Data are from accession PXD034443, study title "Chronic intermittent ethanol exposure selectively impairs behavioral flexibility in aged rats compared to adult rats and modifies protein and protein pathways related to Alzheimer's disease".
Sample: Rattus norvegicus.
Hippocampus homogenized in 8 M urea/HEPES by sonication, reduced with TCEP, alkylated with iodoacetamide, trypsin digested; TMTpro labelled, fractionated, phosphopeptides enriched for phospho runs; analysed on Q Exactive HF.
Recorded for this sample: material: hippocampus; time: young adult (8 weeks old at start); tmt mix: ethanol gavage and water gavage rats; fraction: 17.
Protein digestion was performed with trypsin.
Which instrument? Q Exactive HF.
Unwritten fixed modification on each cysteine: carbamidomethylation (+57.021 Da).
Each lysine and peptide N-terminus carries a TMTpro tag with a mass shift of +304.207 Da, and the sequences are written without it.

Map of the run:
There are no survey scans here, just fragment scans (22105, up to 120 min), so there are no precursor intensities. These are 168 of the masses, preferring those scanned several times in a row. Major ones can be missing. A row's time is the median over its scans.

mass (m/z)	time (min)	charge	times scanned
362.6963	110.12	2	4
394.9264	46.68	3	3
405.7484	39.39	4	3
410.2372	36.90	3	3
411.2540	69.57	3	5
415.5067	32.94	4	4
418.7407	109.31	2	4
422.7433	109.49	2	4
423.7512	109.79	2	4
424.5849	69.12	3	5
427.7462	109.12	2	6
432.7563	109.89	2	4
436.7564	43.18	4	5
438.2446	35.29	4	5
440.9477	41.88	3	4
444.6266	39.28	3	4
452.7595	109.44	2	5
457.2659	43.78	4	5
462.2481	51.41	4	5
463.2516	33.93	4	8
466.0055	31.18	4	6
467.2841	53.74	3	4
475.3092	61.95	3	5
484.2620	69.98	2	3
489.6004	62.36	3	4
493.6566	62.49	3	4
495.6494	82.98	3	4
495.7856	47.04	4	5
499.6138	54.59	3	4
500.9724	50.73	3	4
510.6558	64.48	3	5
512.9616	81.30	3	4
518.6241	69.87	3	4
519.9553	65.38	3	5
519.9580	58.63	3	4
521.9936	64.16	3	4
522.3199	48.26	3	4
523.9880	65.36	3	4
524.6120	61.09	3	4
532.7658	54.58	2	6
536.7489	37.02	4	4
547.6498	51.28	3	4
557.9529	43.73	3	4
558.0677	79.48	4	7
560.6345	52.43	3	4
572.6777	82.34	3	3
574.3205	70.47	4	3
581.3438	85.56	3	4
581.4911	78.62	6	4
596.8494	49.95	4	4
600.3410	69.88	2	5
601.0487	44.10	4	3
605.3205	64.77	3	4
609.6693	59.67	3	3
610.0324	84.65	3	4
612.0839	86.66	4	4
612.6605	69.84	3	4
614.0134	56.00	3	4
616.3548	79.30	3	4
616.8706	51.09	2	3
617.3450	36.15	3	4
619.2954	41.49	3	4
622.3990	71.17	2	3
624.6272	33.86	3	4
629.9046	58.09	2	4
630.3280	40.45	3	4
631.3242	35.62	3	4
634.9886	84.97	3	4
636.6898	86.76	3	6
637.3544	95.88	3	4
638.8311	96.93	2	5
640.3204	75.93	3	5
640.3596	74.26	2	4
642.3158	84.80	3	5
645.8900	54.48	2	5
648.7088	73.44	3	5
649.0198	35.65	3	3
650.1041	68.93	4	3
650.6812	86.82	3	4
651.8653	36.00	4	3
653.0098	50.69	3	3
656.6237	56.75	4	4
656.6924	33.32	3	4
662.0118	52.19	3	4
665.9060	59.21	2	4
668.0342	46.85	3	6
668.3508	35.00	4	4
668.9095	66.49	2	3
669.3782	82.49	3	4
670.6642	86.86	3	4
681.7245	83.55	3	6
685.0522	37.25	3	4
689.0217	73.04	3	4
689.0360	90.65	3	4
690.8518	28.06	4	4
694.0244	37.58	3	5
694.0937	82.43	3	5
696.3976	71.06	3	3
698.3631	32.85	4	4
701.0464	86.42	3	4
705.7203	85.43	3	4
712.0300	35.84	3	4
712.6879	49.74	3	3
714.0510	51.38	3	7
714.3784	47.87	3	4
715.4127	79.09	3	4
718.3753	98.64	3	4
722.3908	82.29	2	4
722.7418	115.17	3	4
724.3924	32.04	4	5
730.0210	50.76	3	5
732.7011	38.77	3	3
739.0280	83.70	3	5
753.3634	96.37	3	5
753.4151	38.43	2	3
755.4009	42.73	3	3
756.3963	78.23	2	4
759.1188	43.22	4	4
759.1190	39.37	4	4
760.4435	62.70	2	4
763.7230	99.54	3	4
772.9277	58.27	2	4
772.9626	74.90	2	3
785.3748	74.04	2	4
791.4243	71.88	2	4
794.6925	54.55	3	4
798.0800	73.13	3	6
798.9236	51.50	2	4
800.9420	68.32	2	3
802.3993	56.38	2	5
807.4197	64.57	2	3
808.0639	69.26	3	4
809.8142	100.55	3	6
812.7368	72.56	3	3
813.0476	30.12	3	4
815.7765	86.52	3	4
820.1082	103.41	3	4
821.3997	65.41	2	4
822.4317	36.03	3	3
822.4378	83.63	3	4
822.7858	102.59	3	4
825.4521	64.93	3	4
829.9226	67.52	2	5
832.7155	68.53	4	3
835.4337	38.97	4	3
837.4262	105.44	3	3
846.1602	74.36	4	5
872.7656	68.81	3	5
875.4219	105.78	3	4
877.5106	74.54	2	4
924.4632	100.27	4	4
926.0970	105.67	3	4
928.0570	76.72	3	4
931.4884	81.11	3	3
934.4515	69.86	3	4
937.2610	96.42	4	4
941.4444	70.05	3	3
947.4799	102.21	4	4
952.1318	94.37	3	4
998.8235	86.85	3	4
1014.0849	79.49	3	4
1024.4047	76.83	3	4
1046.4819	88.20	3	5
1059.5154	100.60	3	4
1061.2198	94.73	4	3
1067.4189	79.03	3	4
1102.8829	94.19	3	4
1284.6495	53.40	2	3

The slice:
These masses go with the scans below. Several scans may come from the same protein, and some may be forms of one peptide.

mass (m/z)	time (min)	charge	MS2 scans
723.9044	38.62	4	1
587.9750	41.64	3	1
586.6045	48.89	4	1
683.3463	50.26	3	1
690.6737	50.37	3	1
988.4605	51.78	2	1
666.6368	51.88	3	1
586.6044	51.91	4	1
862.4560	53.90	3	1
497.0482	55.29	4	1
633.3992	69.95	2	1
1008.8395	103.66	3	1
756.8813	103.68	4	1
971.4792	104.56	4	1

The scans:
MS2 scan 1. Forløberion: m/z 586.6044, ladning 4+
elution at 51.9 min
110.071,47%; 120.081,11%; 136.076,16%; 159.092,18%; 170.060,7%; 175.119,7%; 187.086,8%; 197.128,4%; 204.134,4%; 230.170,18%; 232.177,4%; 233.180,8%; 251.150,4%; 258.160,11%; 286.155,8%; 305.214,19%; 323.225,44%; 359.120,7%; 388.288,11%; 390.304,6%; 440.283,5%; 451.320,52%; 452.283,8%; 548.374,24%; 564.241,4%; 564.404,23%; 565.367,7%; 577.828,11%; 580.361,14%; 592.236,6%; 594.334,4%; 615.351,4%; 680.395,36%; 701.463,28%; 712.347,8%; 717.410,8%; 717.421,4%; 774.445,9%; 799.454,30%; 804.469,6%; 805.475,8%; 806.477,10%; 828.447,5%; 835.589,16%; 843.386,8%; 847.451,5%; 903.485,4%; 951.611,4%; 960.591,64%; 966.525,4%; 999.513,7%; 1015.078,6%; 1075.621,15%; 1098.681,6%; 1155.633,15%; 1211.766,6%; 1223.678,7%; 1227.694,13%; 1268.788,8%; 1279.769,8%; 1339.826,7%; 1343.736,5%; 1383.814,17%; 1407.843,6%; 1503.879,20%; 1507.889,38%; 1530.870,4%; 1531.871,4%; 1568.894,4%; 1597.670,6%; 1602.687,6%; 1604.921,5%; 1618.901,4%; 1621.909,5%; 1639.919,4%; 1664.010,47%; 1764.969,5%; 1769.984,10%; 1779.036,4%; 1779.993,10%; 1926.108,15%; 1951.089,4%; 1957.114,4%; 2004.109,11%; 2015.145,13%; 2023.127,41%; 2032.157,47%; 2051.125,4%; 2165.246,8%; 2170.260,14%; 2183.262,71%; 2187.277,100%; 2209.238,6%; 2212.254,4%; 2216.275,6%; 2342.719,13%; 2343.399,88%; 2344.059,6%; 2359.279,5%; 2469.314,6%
Match: IFDGVKN(deam)GAQRPK (0.99)
Interpreted peaks: {"120.081": "Imm-F", "305.214": "cleaved tag", "390.304": "a1", "451.320": "y1", "548.374": "y2", "565.367": "b2", "680.395": "b3", "960.591": "y6", "1075.621": "y7", "1268.788": "b6", "1383.814": "b7", "1621.909": "b10-H2O", "1639.919": "b10", "1664.010": "y10", "1779.036": "y11", "1926.108": "y12", "2343.399": "prec"}

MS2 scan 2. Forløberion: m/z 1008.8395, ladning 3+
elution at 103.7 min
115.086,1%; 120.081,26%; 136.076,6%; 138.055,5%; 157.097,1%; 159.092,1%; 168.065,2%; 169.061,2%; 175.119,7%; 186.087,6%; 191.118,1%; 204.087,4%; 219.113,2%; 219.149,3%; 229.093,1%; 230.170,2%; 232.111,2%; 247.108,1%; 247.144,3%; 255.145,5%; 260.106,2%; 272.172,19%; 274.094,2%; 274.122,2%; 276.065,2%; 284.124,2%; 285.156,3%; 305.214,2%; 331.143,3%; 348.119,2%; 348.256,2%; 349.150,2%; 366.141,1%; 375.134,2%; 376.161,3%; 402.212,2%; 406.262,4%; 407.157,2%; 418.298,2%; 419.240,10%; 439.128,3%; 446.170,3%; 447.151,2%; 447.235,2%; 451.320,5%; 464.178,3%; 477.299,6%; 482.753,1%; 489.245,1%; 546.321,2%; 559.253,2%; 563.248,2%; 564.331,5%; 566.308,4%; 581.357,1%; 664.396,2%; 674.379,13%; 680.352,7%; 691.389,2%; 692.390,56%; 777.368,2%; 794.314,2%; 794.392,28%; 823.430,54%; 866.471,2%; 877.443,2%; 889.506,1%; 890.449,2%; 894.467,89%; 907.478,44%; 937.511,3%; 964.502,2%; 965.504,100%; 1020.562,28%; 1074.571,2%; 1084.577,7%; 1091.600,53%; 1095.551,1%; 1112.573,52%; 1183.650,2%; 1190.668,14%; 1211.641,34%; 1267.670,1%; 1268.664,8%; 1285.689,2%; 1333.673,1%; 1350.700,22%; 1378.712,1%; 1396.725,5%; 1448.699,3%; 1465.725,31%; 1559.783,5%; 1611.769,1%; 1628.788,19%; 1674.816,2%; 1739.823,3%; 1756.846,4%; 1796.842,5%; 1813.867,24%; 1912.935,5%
Match: TASQMAAFVGQYDCVAIINNFFPR (0.99)
Interpreted peaks: {"120.081": "Imm-F", "136.076": "Imm-Y", "157.097": "int(VG)", "175.119": "y1", "186.087": "int(GQ)", "191.118": "int(AF-CO)", "219.113": "int(AF)", "219.149": "int(FV-CO)", "229.093": "int(NN)", "232.111": "int(QM-CO)", "247.144": "int(FV)", "255.145": "y2-NH3", "260.106": "int(QM)", "272.172": "y2", "274.122": "int(MAA)", "276.065": "int(DC)", "285.156": "int(VGQ)", "305.214": "cleaved tag", "331.143": "int(QMA)", "349.150": "int(GQY)", "375.134": "int(DCV)", "376.161": "int(NNF)", "402.212": "y3-NH3", "406.262": "b1", "407.157": "int(QYD)", "419.240": "y3", "439.128": "int(YDC)", "446.170": "int(DCVA)", "464.178": "int(GQYD)", "477.299": "b2", "489.245": "int(INNF)", "546.321": "b3-H2O", "564.331": "b3", "566.308": "y4", "664.396": "a4", "674.379": "b4-H2O", "680.352": "y5", "692.390": "b4", "777.368": "y6-NH3", "794.392": "y6", "823.430": "b5", "866.471": "a6", "877.443": "b6-NH3", "890.449": "y7-NH3", "894.467": "b6", "907.478": "y7", "937.511": "a7", "965.504": "b7", "1020.562": "y8", "1074.571": "y9-NH3", "1084.577": "a8", "1091.600": "y9", "1095.551": "b8-NH3", "1112.573": "b8", "1183.650": "a9", "1190.668": "y10", "1211.641": "b9", "1268.664": "b10", "1333.673": "y11-NH3", "1350.700": "y11", "1378.712": "b11-H2O", "1396.725": "b11", "1448.699": "y12-NH3", "1465.725": "y12", "1559.783": "b12", "1611.769": "y13-NH3", "1628.788": "y13", "1674.816": "b13", "1739.823": "y14-NH3", "1756.846": "y14", "1796.842": "y15-NH3", "1813.867": "y15", "1912.935": "y16"}

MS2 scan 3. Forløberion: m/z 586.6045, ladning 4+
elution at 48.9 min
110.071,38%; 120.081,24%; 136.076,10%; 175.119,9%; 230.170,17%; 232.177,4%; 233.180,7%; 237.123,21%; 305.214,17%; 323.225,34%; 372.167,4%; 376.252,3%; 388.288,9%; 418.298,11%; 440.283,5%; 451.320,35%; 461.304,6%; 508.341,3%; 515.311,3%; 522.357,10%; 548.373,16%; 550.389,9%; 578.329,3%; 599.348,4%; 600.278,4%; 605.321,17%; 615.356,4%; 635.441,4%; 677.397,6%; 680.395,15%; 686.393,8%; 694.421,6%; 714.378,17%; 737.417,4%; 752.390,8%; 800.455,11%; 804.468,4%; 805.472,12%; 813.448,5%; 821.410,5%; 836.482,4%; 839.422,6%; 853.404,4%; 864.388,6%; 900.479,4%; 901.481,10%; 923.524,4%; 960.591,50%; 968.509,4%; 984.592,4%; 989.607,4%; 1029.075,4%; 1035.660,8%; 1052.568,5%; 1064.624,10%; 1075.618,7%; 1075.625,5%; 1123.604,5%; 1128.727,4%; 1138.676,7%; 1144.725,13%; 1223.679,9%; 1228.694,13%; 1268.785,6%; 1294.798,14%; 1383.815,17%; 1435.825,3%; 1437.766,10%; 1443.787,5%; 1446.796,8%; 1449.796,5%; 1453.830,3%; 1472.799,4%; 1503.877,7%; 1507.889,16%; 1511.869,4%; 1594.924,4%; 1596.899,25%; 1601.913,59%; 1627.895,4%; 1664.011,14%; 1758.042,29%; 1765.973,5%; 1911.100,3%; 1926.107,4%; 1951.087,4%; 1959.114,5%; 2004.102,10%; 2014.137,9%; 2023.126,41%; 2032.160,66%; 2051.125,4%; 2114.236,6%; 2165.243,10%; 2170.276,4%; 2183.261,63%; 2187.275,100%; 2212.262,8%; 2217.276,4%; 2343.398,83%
Same precursor as scan 1, but 3 min earlier. Shared peaks include scan 1's b6, b7, y1, y2, y6, y7, y10 and y12.
Match: IFDGVKN(deam)GAQRPK (0.99)
Interpreted peaks: {"120.081": "Imm-F", "305.214": "cleaved tag", "418.298": "b1", "451.320": "y1", "548.373": "y2", "599.348": "b11 3+", "680.395": "b3", "737.417": "b4", "836.482": "b5", "960.591": "y6", "1075.618": "y7", "1268.785": "b6", "1383.815": "b7", "1511.869": "b9", "1664.011": "y10", "1926.107": "y12", "2343.398": "prec"}

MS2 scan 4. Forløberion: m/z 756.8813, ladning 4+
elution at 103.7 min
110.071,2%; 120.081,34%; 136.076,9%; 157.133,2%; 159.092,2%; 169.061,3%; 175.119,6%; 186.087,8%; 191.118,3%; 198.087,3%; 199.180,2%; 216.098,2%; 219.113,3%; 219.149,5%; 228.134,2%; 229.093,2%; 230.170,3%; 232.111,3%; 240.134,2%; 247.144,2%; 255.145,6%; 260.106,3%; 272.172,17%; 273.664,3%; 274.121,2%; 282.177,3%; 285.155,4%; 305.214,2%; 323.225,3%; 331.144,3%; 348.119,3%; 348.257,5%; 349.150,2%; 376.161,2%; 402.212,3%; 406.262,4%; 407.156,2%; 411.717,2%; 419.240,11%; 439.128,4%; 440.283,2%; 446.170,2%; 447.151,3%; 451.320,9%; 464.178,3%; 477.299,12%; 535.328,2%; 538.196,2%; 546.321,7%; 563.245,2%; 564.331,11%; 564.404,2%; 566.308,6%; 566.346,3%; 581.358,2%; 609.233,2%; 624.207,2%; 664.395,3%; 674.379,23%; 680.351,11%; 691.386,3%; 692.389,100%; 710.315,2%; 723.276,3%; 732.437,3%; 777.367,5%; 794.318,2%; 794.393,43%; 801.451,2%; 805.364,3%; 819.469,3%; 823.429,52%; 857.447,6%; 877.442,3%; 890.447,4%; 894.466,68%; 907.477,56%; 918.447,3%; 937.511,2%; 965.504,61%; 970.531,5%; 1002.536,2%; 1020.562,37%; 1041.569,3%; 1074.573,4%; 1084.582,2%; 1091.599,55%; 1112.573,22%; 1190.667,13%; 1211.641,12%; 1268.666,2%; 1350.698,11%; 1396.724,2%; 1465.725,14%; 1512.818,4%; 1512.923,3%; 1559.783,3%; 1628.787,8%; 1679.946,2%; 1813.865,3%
The same neutral mass as scan 2, at another charge and at about the same time. The peaks in common include that scan's y7, y8, y9, y10, y11, y12, y13 and y15.
Match: TASQMAAFVGQYDCVAIINNFFPR (0.99)
Interpreted peaks: {"120.081": "Imm-F", "136.076": "Imm-Y", "175.119": "y1", "186.087": "int(GQ)", "191.118": "int(AF-CO)", "198.087": "int(SQ-H2O)", "216.098": "int(SQ)", "219.113": "int(AF)", "219.149": "int(FV-CO)", "228.134": "int(IN)", "229.093": "int(NN)", "232.111": "int(QM-CO)", "247.144": "int(FV)", "255.145": "y2-NH3", "260.106": "int(QM)", "272.172": "y2", "274.121": "int(MAA)", "285.155": "int(VGQ)", "305.214": "cleaved tag", "331.144": "int(QMA)", "349.150": "int(GQY)", "376.161": "int(NNF)", "402.212": "y3-NH3", "406.262": "b1", "407.156": "int(QYD)", "419.240": "y3", "439.128": "int(YDC)", "446.170": "int(DCVA)", "464.178": "int(GQYD)", "477.299": "b2", "538.196": "int(YDCV)", "546.321": "b3-H2O", "564.331": "b3", "566.308": "y4", "664.395": "a4", "674.379": "b4-H2O", "680.351": "y5", "692.389": "b4", "777.367": "y6-NH3", "794.393": "y6", "823.429": "b5", "877.442": "b6-NH3", "890.447": "y7-NH3", "894.466": "b6", "907.477": "y7", "937.511": "a7", "965.504": "b7", "1020.562": "y8", "1074.573": "y9-NH3", "1084.582": "a8", "1091.599": "y9", "1112.573": "b8", "1190.667": "y10", "1211.641": "b9", "1268.666": "b10", "1350.698": "y11", "1396.724": "b11", "1465.725": "y12", "1559.783": "b12", "1628.787": "y13", "1813.865": "y15"}

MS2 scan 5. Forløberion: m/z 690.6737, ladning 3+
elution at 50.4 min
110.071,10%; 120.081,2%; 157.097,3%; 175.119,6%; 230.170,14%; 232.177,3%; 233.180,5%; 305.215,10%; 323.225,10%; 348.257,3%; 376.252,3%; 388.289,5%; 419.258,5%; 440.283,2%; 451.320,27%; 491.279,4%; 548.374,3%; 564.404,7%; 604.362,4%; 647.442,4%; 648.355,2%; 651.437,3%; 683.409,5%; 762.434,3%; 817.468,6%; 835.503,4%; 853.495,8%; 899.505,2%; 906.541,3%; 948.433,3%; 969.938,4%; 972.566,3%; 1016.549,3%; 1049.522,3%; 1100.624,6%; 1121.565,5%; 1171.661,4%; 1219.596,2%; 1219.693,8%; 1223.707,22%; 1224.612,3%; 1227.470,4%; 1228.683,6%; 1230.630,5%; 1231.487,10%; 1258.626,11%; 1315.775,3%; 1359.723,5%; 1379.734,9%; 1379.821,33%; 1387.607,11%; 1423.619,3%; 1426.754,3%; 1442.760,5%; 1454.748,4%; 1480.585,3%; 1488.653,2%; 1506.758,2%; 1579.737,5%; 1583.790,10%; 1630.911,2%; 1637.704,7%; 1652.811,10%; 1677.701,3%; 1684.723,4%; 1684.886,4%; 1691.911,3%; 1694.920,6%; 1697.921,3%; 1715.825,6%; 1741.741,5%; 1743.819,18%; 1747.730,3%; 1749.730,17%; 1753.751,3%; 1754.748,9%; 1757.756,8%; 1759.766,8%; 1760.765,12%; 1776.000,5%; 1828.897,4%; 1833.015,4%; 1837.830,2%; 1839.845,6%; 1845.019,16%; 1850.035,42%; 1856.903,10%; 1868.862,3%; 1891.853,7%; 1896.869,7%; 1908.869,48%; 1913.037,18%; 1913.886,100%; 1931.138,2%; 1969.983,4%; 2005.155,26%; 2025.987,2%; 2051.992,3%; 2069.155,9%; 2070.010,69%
Match: no confident match

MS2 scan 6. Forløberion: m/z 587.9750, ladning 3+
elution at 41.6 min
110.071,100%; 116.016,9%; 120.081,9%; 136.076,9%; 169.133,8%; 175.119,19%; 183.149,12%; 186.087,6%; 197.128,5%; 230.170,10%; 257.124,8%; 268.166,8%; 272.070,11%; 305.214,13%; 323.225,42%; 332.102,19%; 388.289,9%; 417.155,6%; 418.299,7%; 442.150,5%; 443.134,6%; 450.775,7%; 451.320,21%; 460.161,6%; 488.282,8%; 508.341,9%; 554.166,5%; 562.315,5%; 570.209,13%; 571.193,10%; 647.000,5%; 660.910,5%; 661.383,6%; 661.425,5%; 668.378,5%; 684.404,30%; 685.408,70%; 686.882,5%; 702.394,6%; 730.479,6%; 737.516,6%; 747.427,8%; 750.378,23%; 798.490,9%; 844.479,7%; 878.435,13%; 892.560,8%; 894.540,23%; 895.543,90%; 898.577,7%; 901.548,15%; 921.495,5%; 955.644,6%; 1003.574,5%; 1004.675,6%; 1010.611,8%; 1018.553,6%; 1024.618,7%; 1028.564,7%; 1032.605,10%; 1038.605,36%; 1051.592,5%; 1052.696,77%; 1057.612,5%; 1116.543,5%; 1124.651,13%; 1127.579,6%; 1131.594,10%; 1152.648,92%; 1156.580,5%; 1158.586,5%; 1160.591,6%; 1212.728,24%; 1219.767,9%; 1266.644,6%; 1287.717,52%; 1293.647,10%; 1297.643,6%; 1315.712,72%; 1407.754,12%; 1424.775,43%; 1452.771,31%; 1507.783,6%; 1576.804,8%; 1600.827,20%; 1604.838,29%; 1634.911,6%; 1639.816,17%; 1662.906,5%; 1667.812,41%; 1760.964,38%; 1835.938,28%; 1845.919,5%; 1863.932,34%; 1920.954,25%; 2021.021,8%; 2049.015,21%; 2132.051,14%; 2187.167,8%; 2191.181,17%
Match: not identified

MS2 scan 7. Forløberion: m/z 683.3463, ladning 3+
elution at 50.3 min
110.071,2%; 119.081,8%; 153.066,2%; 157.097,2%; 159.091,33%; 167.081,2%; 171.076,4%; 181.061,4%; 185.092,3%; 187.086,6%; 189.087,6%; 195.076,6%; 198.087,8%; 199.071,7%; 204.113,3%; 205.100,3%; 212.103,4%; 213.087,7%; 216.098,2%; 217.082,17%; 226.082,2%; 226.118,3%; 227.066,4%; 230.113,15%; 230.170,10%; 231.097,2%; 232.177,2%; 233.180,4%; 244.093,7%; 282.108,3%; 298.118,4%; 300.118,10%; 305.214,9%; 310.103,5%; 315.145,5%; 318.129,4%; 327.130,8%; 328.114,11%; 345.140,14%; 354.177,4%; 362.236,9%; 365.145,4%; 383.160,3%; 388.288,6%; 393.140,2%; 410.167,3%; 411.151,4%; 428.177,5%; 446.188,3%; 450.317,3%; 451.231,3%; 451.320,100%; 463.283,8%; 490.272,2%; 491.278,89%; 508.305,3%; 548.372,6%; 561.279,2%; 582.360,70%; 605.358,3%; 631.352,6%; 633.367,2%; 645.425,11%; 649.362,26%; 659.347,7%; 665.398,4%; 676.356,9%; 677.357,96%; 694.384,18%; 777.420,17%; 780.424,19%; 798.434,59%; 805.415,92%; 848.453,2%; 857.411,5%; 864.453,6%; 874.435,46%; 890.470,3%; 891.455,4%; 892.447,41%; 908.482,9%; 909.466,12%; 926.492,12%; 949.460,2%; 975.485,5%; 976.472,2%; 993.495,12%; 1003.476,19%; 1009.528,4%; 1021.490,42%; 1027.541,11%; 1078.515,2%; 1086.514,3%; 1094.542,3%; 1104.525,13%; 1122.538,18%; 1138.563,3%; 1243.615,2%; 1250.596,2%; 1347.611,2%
Match: GEWQSETQDTMK (0.99)
Interpreted peaks: {"159.091": "Imm-W", "189.087": "int(SE-CO)", "198.087": "int(QS-H2O)", "199.071": "int(SE-H2O)", "212.103": "int(TQ-H2O)", "213.087": "int(ET-H2O)", "216.098": "int(QS)", "217.082": "int(SE)", "230.113": "int(TQ)", "231.097": "int(ET)", "244.093": "int(QD)", "300.118": "int(SET-H2O)", "305.214": "cleaved tag", "315.145": "int(WQ)", "318.129": "int(SET)", "327.130": "int(QSE-H2O)", "345.140": "int(QSE)", "362.236": "b1", "446.188": "int(QSET)", "451.320": "y1", "463.283": "a2", "491.278": "b2", "582.360": "y2", "649.362": "a3", "659.347": "b3-H2O", "665.398": "y3-H2O", "677.357": "b3", "777.420": "a4", "780.424": "y4-H2O", "798.434": "y4", "805.415": "b4", "864.453": "a5", "874.435": "b5-H2O", "892.447": "b5", "908.482": "y5-H2O", "909.466": "y5-NH3", "926.492": "y5", "993.495": "a6", "1003.476": "b6-H2O", "1009.528": "y6-H2O", "1021.490": "b6", "1027.541": "y6", "1094.542": "a7", "1104.525": "b7-H2O", "1122.538": "b7", "1138.563": "y7-H2O", "1243.615": "y8", "1250.596": "b8", "1347.611": "b9-H2O"}

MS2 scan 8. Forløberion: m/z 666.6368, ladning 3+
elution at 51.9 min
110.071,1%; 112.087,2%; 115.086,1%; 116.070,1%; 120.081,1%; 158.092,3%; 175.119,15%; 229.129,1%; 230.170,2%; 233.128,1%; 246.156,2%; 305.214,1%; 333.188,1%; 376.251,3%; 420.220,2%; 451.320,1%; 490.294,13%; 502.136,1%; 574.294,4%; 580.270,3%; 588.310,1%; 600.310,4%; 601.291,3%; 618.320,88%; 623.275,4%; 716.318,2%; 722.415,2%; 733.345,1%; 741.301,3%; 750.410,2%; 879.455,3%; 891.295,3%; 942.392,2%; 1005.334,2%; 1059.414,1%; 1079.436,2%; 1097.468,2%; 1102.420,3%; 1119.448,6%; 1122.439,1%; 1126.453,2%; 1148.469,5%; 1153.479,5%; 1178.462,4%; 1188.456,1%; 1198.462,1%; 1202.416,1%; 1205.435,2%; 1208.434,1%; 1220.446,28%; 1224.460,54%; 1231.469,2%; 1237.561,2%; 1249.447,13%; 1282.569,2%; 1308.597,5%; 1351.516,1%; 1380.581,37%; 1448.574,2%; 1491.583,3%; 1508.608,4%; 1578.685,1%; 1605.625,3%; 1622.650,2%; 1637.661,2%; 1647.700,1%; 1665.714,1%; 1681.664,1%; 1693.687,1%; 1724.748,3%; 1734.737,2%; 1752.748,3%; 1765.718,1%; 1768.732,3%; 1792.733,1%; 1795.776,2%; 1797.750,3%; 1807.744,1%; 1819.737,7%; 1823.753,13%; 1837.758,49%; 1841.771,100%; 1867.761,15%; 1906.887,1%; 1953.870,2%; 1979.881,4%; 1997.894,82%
Match: ANPYECGFDPTSSAR + a sodium ion in place of a proton (+21.982 Da) (site open) (0.90)
Interpreted peaks: {"112.087": "Imm-R-NH3", "120.081": "Imm-F", "158.092": "y1-NH3", "175.119": "y1", "229.129": "y2-NH3", "246.156": "y2", "305.214": "cleaved tag", "333.188": "y3", "376.251": "b1", "420.220": "y4", "490.294": "b2", "600.310": "y6-H2O", "601.291": "y6-NH3", "618.320": "y6", "716.318": "y7-NH3", "722.415": "a4", "733.345": "y7", "750.410": "b4", "1097.468": "y10", "1231.469": "y11-NH3", "1380.581": "b9", "1491.583": "y13-NH3", "1508.608": "y13", "1578.685": "b11", "1605.625": "y14-NH3", "1622.650": "y14", "1647.700": "b12-H2O", "1665.714": "b12", "1724.748": "a13", "1734.737": "b13-H2O", "1752.748": "b13", "1997.894": "prec"}

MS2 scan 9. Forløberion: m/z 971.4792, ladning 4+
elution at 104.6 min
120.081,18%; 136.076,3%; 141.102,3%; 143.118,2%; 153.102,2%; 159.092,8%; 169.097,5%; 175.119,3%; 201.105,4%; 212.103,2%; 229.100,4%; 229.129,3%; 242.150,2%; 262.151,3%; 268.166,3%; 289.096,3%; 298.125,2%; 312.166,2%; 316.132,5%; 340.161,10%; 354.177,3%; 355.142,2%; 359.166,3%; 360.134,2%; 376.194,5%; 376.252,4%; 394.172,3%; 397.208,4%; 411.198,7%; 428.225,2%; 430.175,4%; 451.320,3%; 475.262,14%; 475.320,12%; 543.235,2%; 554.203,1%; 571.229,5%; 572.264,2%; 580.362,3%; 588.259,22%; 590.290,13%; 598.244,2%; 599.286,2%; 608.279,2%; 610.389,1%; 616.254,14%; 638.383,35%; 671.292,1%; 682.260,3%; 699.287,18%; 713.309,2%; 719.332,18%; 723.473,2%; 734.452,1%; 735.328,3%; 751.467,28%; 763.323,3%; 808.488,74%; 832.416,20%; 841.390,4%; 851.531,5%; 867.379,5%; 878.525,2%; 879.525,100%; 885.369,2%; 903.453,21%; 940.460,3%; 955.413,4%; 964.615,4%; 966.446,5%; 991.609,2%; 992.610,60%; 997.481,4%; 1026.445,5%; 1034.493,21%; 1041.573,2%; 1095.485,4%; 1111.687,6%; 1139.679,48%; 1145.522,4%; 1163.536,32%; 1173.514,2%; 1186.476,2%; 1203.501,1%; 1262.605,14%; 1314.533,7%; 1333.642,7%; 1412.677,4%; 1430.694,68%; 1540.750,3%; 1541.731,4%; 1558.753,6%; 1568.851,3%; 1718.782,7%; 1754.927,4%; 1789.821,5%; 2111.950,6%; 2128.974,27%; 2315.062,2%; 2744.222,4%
Match: AVYIGALFPMSGGWPGGQACQPAVEMALEDVNSR (0.99)
Interpreted peaks: {"120.081": "Imm-F", "136.076": "Imm-Y", "141.102": "int(PA-CO)", "159.092": "Imm-W", "169.097": "int(PA)", "175.119": "y1", "201.105": "int(PM-CO)", "212.103": "int(PGG)", "229.100": "int(PM)", "229.129": "y4-H2O 2+", "242.150": "int(IGA)", "262.151": "y2", "268.166": "int(PAV)", "289.096": "int(CQ)", "316.132": "int(PMS)", "340.161": "int(PGGQ)", "359.166": "y3-NH3", "360.134": "int(QAC)", "376.194": "y3", "376.252": "b1", "397.208": "int(PAVE)", "411.198": "int(PGGQA)", "430.175": "int(PMSGG)", "475.262": "y4", "475.320": "b2", "571.229": "int(PGGQAC)", "590.290": "y5", "599.286": "int(PAVEMA)", "610.389": "a3", "616.254": "int(PMSGGW)", "638.383": "b3", "719.332": "y6", "723.473": "a4", "751.467": "b4", "808.488": "b5", "832.416": "y7", "851.531": "a6", "879.525": "b6", "903.453": "y8", "964.615": "a7", "992.610": "b7", "1034.493": "y9", "1111.687": "a8", "1139.679": "b8", "1145.522": "y10-H2O", "1163.536": "y10", "1262.605": "y11", "1333.642": "y12", "1412.677": "y13-H2O", "1430.694": "y13", "1540.750": "y14-H2O", "1541.731": "y14-NH3", "1558.753": "y14", "1568.851": "b13", "1718.782": "y15", "1754.927": "b14", "1789.821": "y16", "2111.950": "y20-NH3", "2128.974": "y20", "2315.062": "y21", "2744.222": "y26"}

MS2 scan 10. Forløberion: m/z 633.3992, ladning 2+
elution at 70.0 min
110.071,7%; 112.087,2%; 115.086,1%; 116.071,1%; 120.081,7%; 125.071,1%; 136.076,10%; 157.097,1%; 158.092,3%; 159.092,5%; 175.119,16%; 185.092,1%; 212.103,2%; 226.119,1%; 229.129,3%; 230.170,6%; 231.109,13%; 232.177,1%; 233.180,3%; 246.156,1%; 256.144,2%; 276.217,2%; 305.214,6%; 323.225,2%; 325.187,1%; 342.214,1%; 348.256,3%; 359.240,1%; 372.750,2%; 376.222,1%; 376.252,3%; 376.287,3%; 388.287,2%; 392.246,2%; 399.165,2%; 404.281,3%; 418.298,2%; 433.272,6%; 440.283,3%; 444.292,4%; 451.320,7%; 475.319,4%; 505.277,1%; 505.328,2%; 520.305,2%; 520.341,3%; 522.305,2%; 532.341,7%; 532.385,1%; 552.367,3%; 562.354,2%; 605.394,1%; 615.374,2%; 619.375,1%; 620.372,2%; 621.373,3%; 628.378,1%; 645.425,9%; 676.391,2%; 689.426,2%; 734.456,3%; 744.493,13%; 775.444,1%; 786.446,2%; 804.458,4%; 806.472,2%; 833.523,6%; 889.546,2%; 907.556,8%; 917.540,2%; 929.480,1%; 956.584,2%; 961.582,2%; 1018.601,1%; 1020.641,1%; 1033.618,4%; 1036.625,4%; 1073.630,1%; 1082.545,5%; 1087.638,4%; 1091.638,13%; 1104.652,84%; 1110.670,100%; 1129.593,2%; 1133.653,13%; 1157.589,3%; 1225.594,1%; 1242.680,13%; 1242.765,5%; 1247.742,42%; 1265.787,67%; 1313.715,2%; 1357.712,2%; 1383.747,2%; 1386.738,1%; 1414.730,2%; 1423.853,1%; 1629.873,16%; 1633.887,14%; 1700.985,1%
Match: QVLVYLAR (0.99)
Interpreted peaks: {"112.087": "Imm-R-NH3", "136.076": "Imm-Y", "158.092": "y1-NH3", "175.119": "y1", "229.129": "y2-NH3", "246.156": "y2", "305.214": "cleaved tag", "342.214": "y3-NH3", "359.240": "y3", "433.272": "b1", "505.277": "y4-NH3", "522.305": "y4", "532.341": "b2", "621.373": "y5", "645.425": "b3", "734.456": "y6", "744.493": "b4", "833.523": "y7", "889.546": "b5-H2O", "907.556": "b5", "1020.641": "b6", "1265.787": "prec"}

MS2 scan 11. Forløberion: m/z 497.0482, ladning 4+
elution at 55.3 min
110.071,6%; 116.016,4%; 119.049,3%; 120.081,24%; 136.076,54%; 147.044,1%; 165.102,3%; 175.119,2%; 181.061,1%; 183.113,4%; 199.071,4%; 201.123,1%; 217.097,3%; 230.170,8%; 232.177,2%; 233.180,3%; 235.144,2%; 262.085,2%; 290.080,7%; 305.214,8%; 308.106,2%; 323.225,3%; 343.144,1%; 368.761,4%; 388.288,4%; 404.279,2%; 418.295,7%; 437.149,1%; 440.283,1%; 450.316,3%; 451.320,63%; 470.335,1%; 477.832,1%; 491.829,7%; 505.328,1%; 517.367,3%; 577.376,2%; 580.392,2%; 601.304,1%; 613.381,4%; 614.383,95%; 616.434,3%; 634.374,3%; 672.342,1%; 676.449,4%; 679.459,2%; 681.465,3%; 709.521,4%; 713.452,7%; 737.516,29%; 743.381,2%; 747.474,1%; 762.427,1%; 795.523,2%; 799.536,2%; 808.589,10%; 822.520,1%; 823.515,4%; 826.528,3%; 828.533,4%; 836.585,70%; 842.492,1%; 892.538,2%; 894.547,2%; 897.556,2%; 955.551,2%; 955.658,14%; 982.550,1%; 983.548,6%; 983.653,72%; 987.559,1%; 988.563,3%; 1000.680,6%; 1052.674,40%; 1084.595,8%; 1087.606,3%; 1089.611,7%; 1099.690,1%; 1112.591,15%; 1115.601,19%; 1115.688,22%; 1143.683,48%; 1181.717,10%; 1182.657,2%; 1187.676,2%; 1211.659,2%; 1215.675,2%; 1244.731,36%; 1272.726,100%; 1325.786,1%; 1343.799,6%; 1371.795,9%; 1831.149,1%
Match: KVFCEVYK (0.99)
Interpreted peaks: {"120.081": "Imm-F", "136.076": "Imm-Y", "262.085": "int(CE-CO)", "290.080": "int(CE)", "305.214": "cleaved tag", "308.106": "int(FC)", "437.149": "int(FCE)", "451.320": "y1", "614.383": "y2", "709.521": "a1", "713.452": "y3", "737.516": "b1", "808.589": "a2", "836.585": "b2", "842.492": "y4", "955.658": "a3", "983.653": "b3", "1115.688": "a4", "1143.683": "b4", "1244.731": "a5", "1272.726": "b5", "1343.799": "a6", "1371.795": "b6"}

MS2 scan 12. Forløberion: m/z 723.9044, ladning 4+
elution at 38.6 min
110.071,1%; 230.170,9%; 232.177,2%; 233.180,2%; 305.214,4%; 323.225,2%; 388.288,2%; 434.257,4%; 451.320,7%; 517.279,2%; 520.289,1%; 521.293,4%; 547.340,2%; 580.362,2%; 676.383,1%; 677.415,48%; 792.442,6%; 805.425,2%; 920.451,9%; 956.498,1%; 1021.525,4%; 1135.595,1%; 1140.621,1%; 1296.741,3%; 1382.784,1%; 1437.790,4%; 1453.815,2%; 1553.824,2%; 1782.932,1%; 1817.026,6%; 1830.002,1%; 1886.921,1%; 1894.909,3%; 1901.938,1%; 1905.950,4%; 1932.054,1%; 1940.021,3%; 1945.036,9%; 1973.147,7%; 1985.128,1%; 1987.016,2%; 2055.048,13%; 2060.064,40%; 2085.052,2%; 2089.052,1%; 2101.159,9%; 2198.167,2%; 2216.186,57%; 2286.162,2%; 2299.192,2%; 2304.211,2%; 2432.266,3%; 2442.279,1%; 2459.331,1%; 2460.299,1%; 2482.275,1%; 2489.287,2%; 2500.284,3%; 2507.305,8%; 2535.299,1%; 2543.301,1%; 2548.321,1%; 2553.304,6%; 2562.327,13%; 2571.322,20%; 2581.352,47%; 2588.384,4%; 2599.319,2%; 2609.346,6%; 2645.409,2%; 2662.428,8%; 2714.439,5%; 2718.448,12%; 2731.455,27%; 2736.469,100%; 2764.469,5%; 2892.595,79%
Match: ELEEDSKNKDDPEK (0.99)
Interpreted peaks: {"305.214": "cleaved tag", "434.257": "b1", "451.320": "y1", "547.340": "b2", "580.362": "y2", "676.383": "b3", "677.415": "y3", "792.442": "y4", "805.425": "b4", "920.451": "b5", "1453.815": "y7", "1553.824": "b8", "1973.147": "y9", "2101.159": "b10", "2198.167": "b11-H2O", "2216.186": "b11", "2442.279": "b13", "2459.331": "y13", "2892.595": "prec"}

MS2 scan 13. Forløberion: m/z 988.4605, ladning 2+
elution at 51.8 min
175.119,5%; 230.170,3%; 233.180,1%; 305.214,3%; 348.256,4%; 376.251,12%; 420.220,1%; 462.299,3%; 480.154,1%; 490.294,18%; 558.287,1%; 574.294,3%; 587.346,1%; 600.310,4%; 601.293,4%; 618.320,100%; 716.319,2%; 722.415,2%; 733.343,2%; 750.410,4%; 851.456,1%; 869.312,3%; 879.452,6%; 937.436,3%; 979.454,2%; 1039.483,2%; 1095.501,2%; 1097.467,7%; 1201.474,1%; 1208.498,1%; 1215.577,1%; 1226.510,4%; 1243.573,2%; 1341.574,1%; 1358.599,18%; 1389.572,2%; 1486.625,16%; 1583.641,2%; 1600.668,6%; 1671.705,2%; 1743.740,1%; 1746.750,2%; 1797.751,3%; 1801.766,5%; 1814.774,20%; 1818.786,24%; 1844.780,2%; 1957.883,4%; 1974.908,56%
Compared with scan 8, the neutral mass is about 21.98 Da lighter. Recurring here: scan 8's b1, b2, b4, y1, y4, y6, y7 and y10. Moved by the same mass: scan 8's b9 to 1358.599, y13 to 1486.625, y14 to 1600.668.
Match: ANPYECGFDPTSSAR (0.99)
Interpreted peaks: {"175.119": "y1", "305.214": "cleaved tag", "348.256": "a1", "376.251": "b1", "420.220": "y4", "462.299": "a2", "480.154": "int(CGFD)", "490.294": "b2", "587.346": "b3", "600.310": "y6-H2O", "601.293": "y6-NH3", "618.320": "y6", "716.319": "y7-NH3", "722.415": "a4", "733.343": "y7", "750.410": "b4", "851.456": "a5", "879.452": "b5", "937.436": "y9", "979.454": "prec-H2O 2+", "1039.483": "b6", "1097.467": "y10", "1208.498": "y11-H2O", "1215.577": "a8", "1226.510": "y11", "1243.573": "b8", "1341.574": "b9-NH3", "1358.599": "b9", "1389.572": "y12", "1486.625": "y13", "1583.641": "y14-NH3", "1600.668": "y14"}

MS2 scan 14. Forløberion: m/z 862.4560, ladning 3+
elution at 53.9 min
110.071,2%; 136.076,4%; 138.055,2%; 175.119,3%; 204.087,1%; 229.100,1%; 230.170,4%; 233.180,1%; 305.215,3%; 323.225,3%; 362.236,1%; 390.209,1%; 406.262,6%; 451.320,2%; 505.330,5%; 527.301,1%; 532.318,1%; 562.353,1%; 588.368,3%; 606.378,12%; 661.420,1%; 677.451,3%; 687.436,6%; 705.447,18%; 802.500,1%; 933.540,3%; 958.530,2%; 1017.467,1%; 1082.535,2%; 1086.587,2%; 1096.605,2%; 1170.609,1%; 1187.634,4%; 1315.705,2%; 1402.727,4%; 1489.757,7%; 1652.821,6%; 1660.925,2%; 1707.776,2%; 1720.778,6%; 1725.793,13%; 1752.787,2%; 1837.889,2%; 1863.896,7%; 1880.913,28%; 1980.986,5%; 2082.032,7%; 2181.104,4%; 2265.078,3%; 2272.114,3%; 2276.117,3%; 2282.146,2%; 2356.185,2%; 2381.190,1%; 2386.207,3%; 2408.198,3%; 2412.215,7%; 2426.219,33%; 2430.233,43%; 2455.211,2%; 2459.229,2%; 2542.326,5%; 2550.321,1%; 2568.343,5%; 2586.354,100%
Match: unknown

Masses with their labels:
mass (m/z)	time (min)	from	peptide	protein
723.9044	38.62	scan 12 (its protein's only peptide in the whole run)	ELEEDSKNKDDPEK	Golgb1 (rests on one peptide)
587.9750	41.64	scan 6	no label	-
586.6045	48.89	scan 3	IFDGVKN(deam)GAQRPK	Grm3
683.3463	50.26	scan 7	GEWQSETQDTMK	Gabbr1
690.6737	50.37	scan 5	no label	-
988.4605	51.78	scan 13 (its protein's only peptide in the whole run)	ANPYECGFDPTSSAR	Mt-nd3 (rests on one peptide)
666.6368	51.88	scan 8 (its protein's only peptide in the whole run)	ANPYECGFDPTSSAR and a sodium ion in place of a proton (+21.982 Da), position not fixed by the fragments	Mt-nd3 (rests on one peptide)
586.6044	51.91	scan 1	IFDGVKN(deam)GAQRPK	Grm3
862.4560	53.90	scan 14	no label	-
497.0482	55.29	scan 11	KVFCEVYK	Gabbr1
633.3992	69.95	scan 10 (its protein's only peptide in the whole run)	QVLVYLAR	Cpd (rests on one peptide)
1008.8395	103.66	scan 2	TASQMAAFVGQYDCVAIINNFFPR	Ankmy2
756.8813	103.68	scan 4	TASQMAAFVGQYDCVAIINNFFPR	Ankmy2
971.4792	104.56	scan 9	AVYIGALFPMSGGWPGGQACQPAVEMALEDVNSR	Gabbr1

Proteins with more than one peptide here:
- Scans 7, 9 and 11: 3 peptides of Gamma-aminobutyric acid type B receptor subunit 1 (Gabbr1, Q9Z0U4). These scans cover residues 168-201, 372-379 and 863-874 of its 960 residues.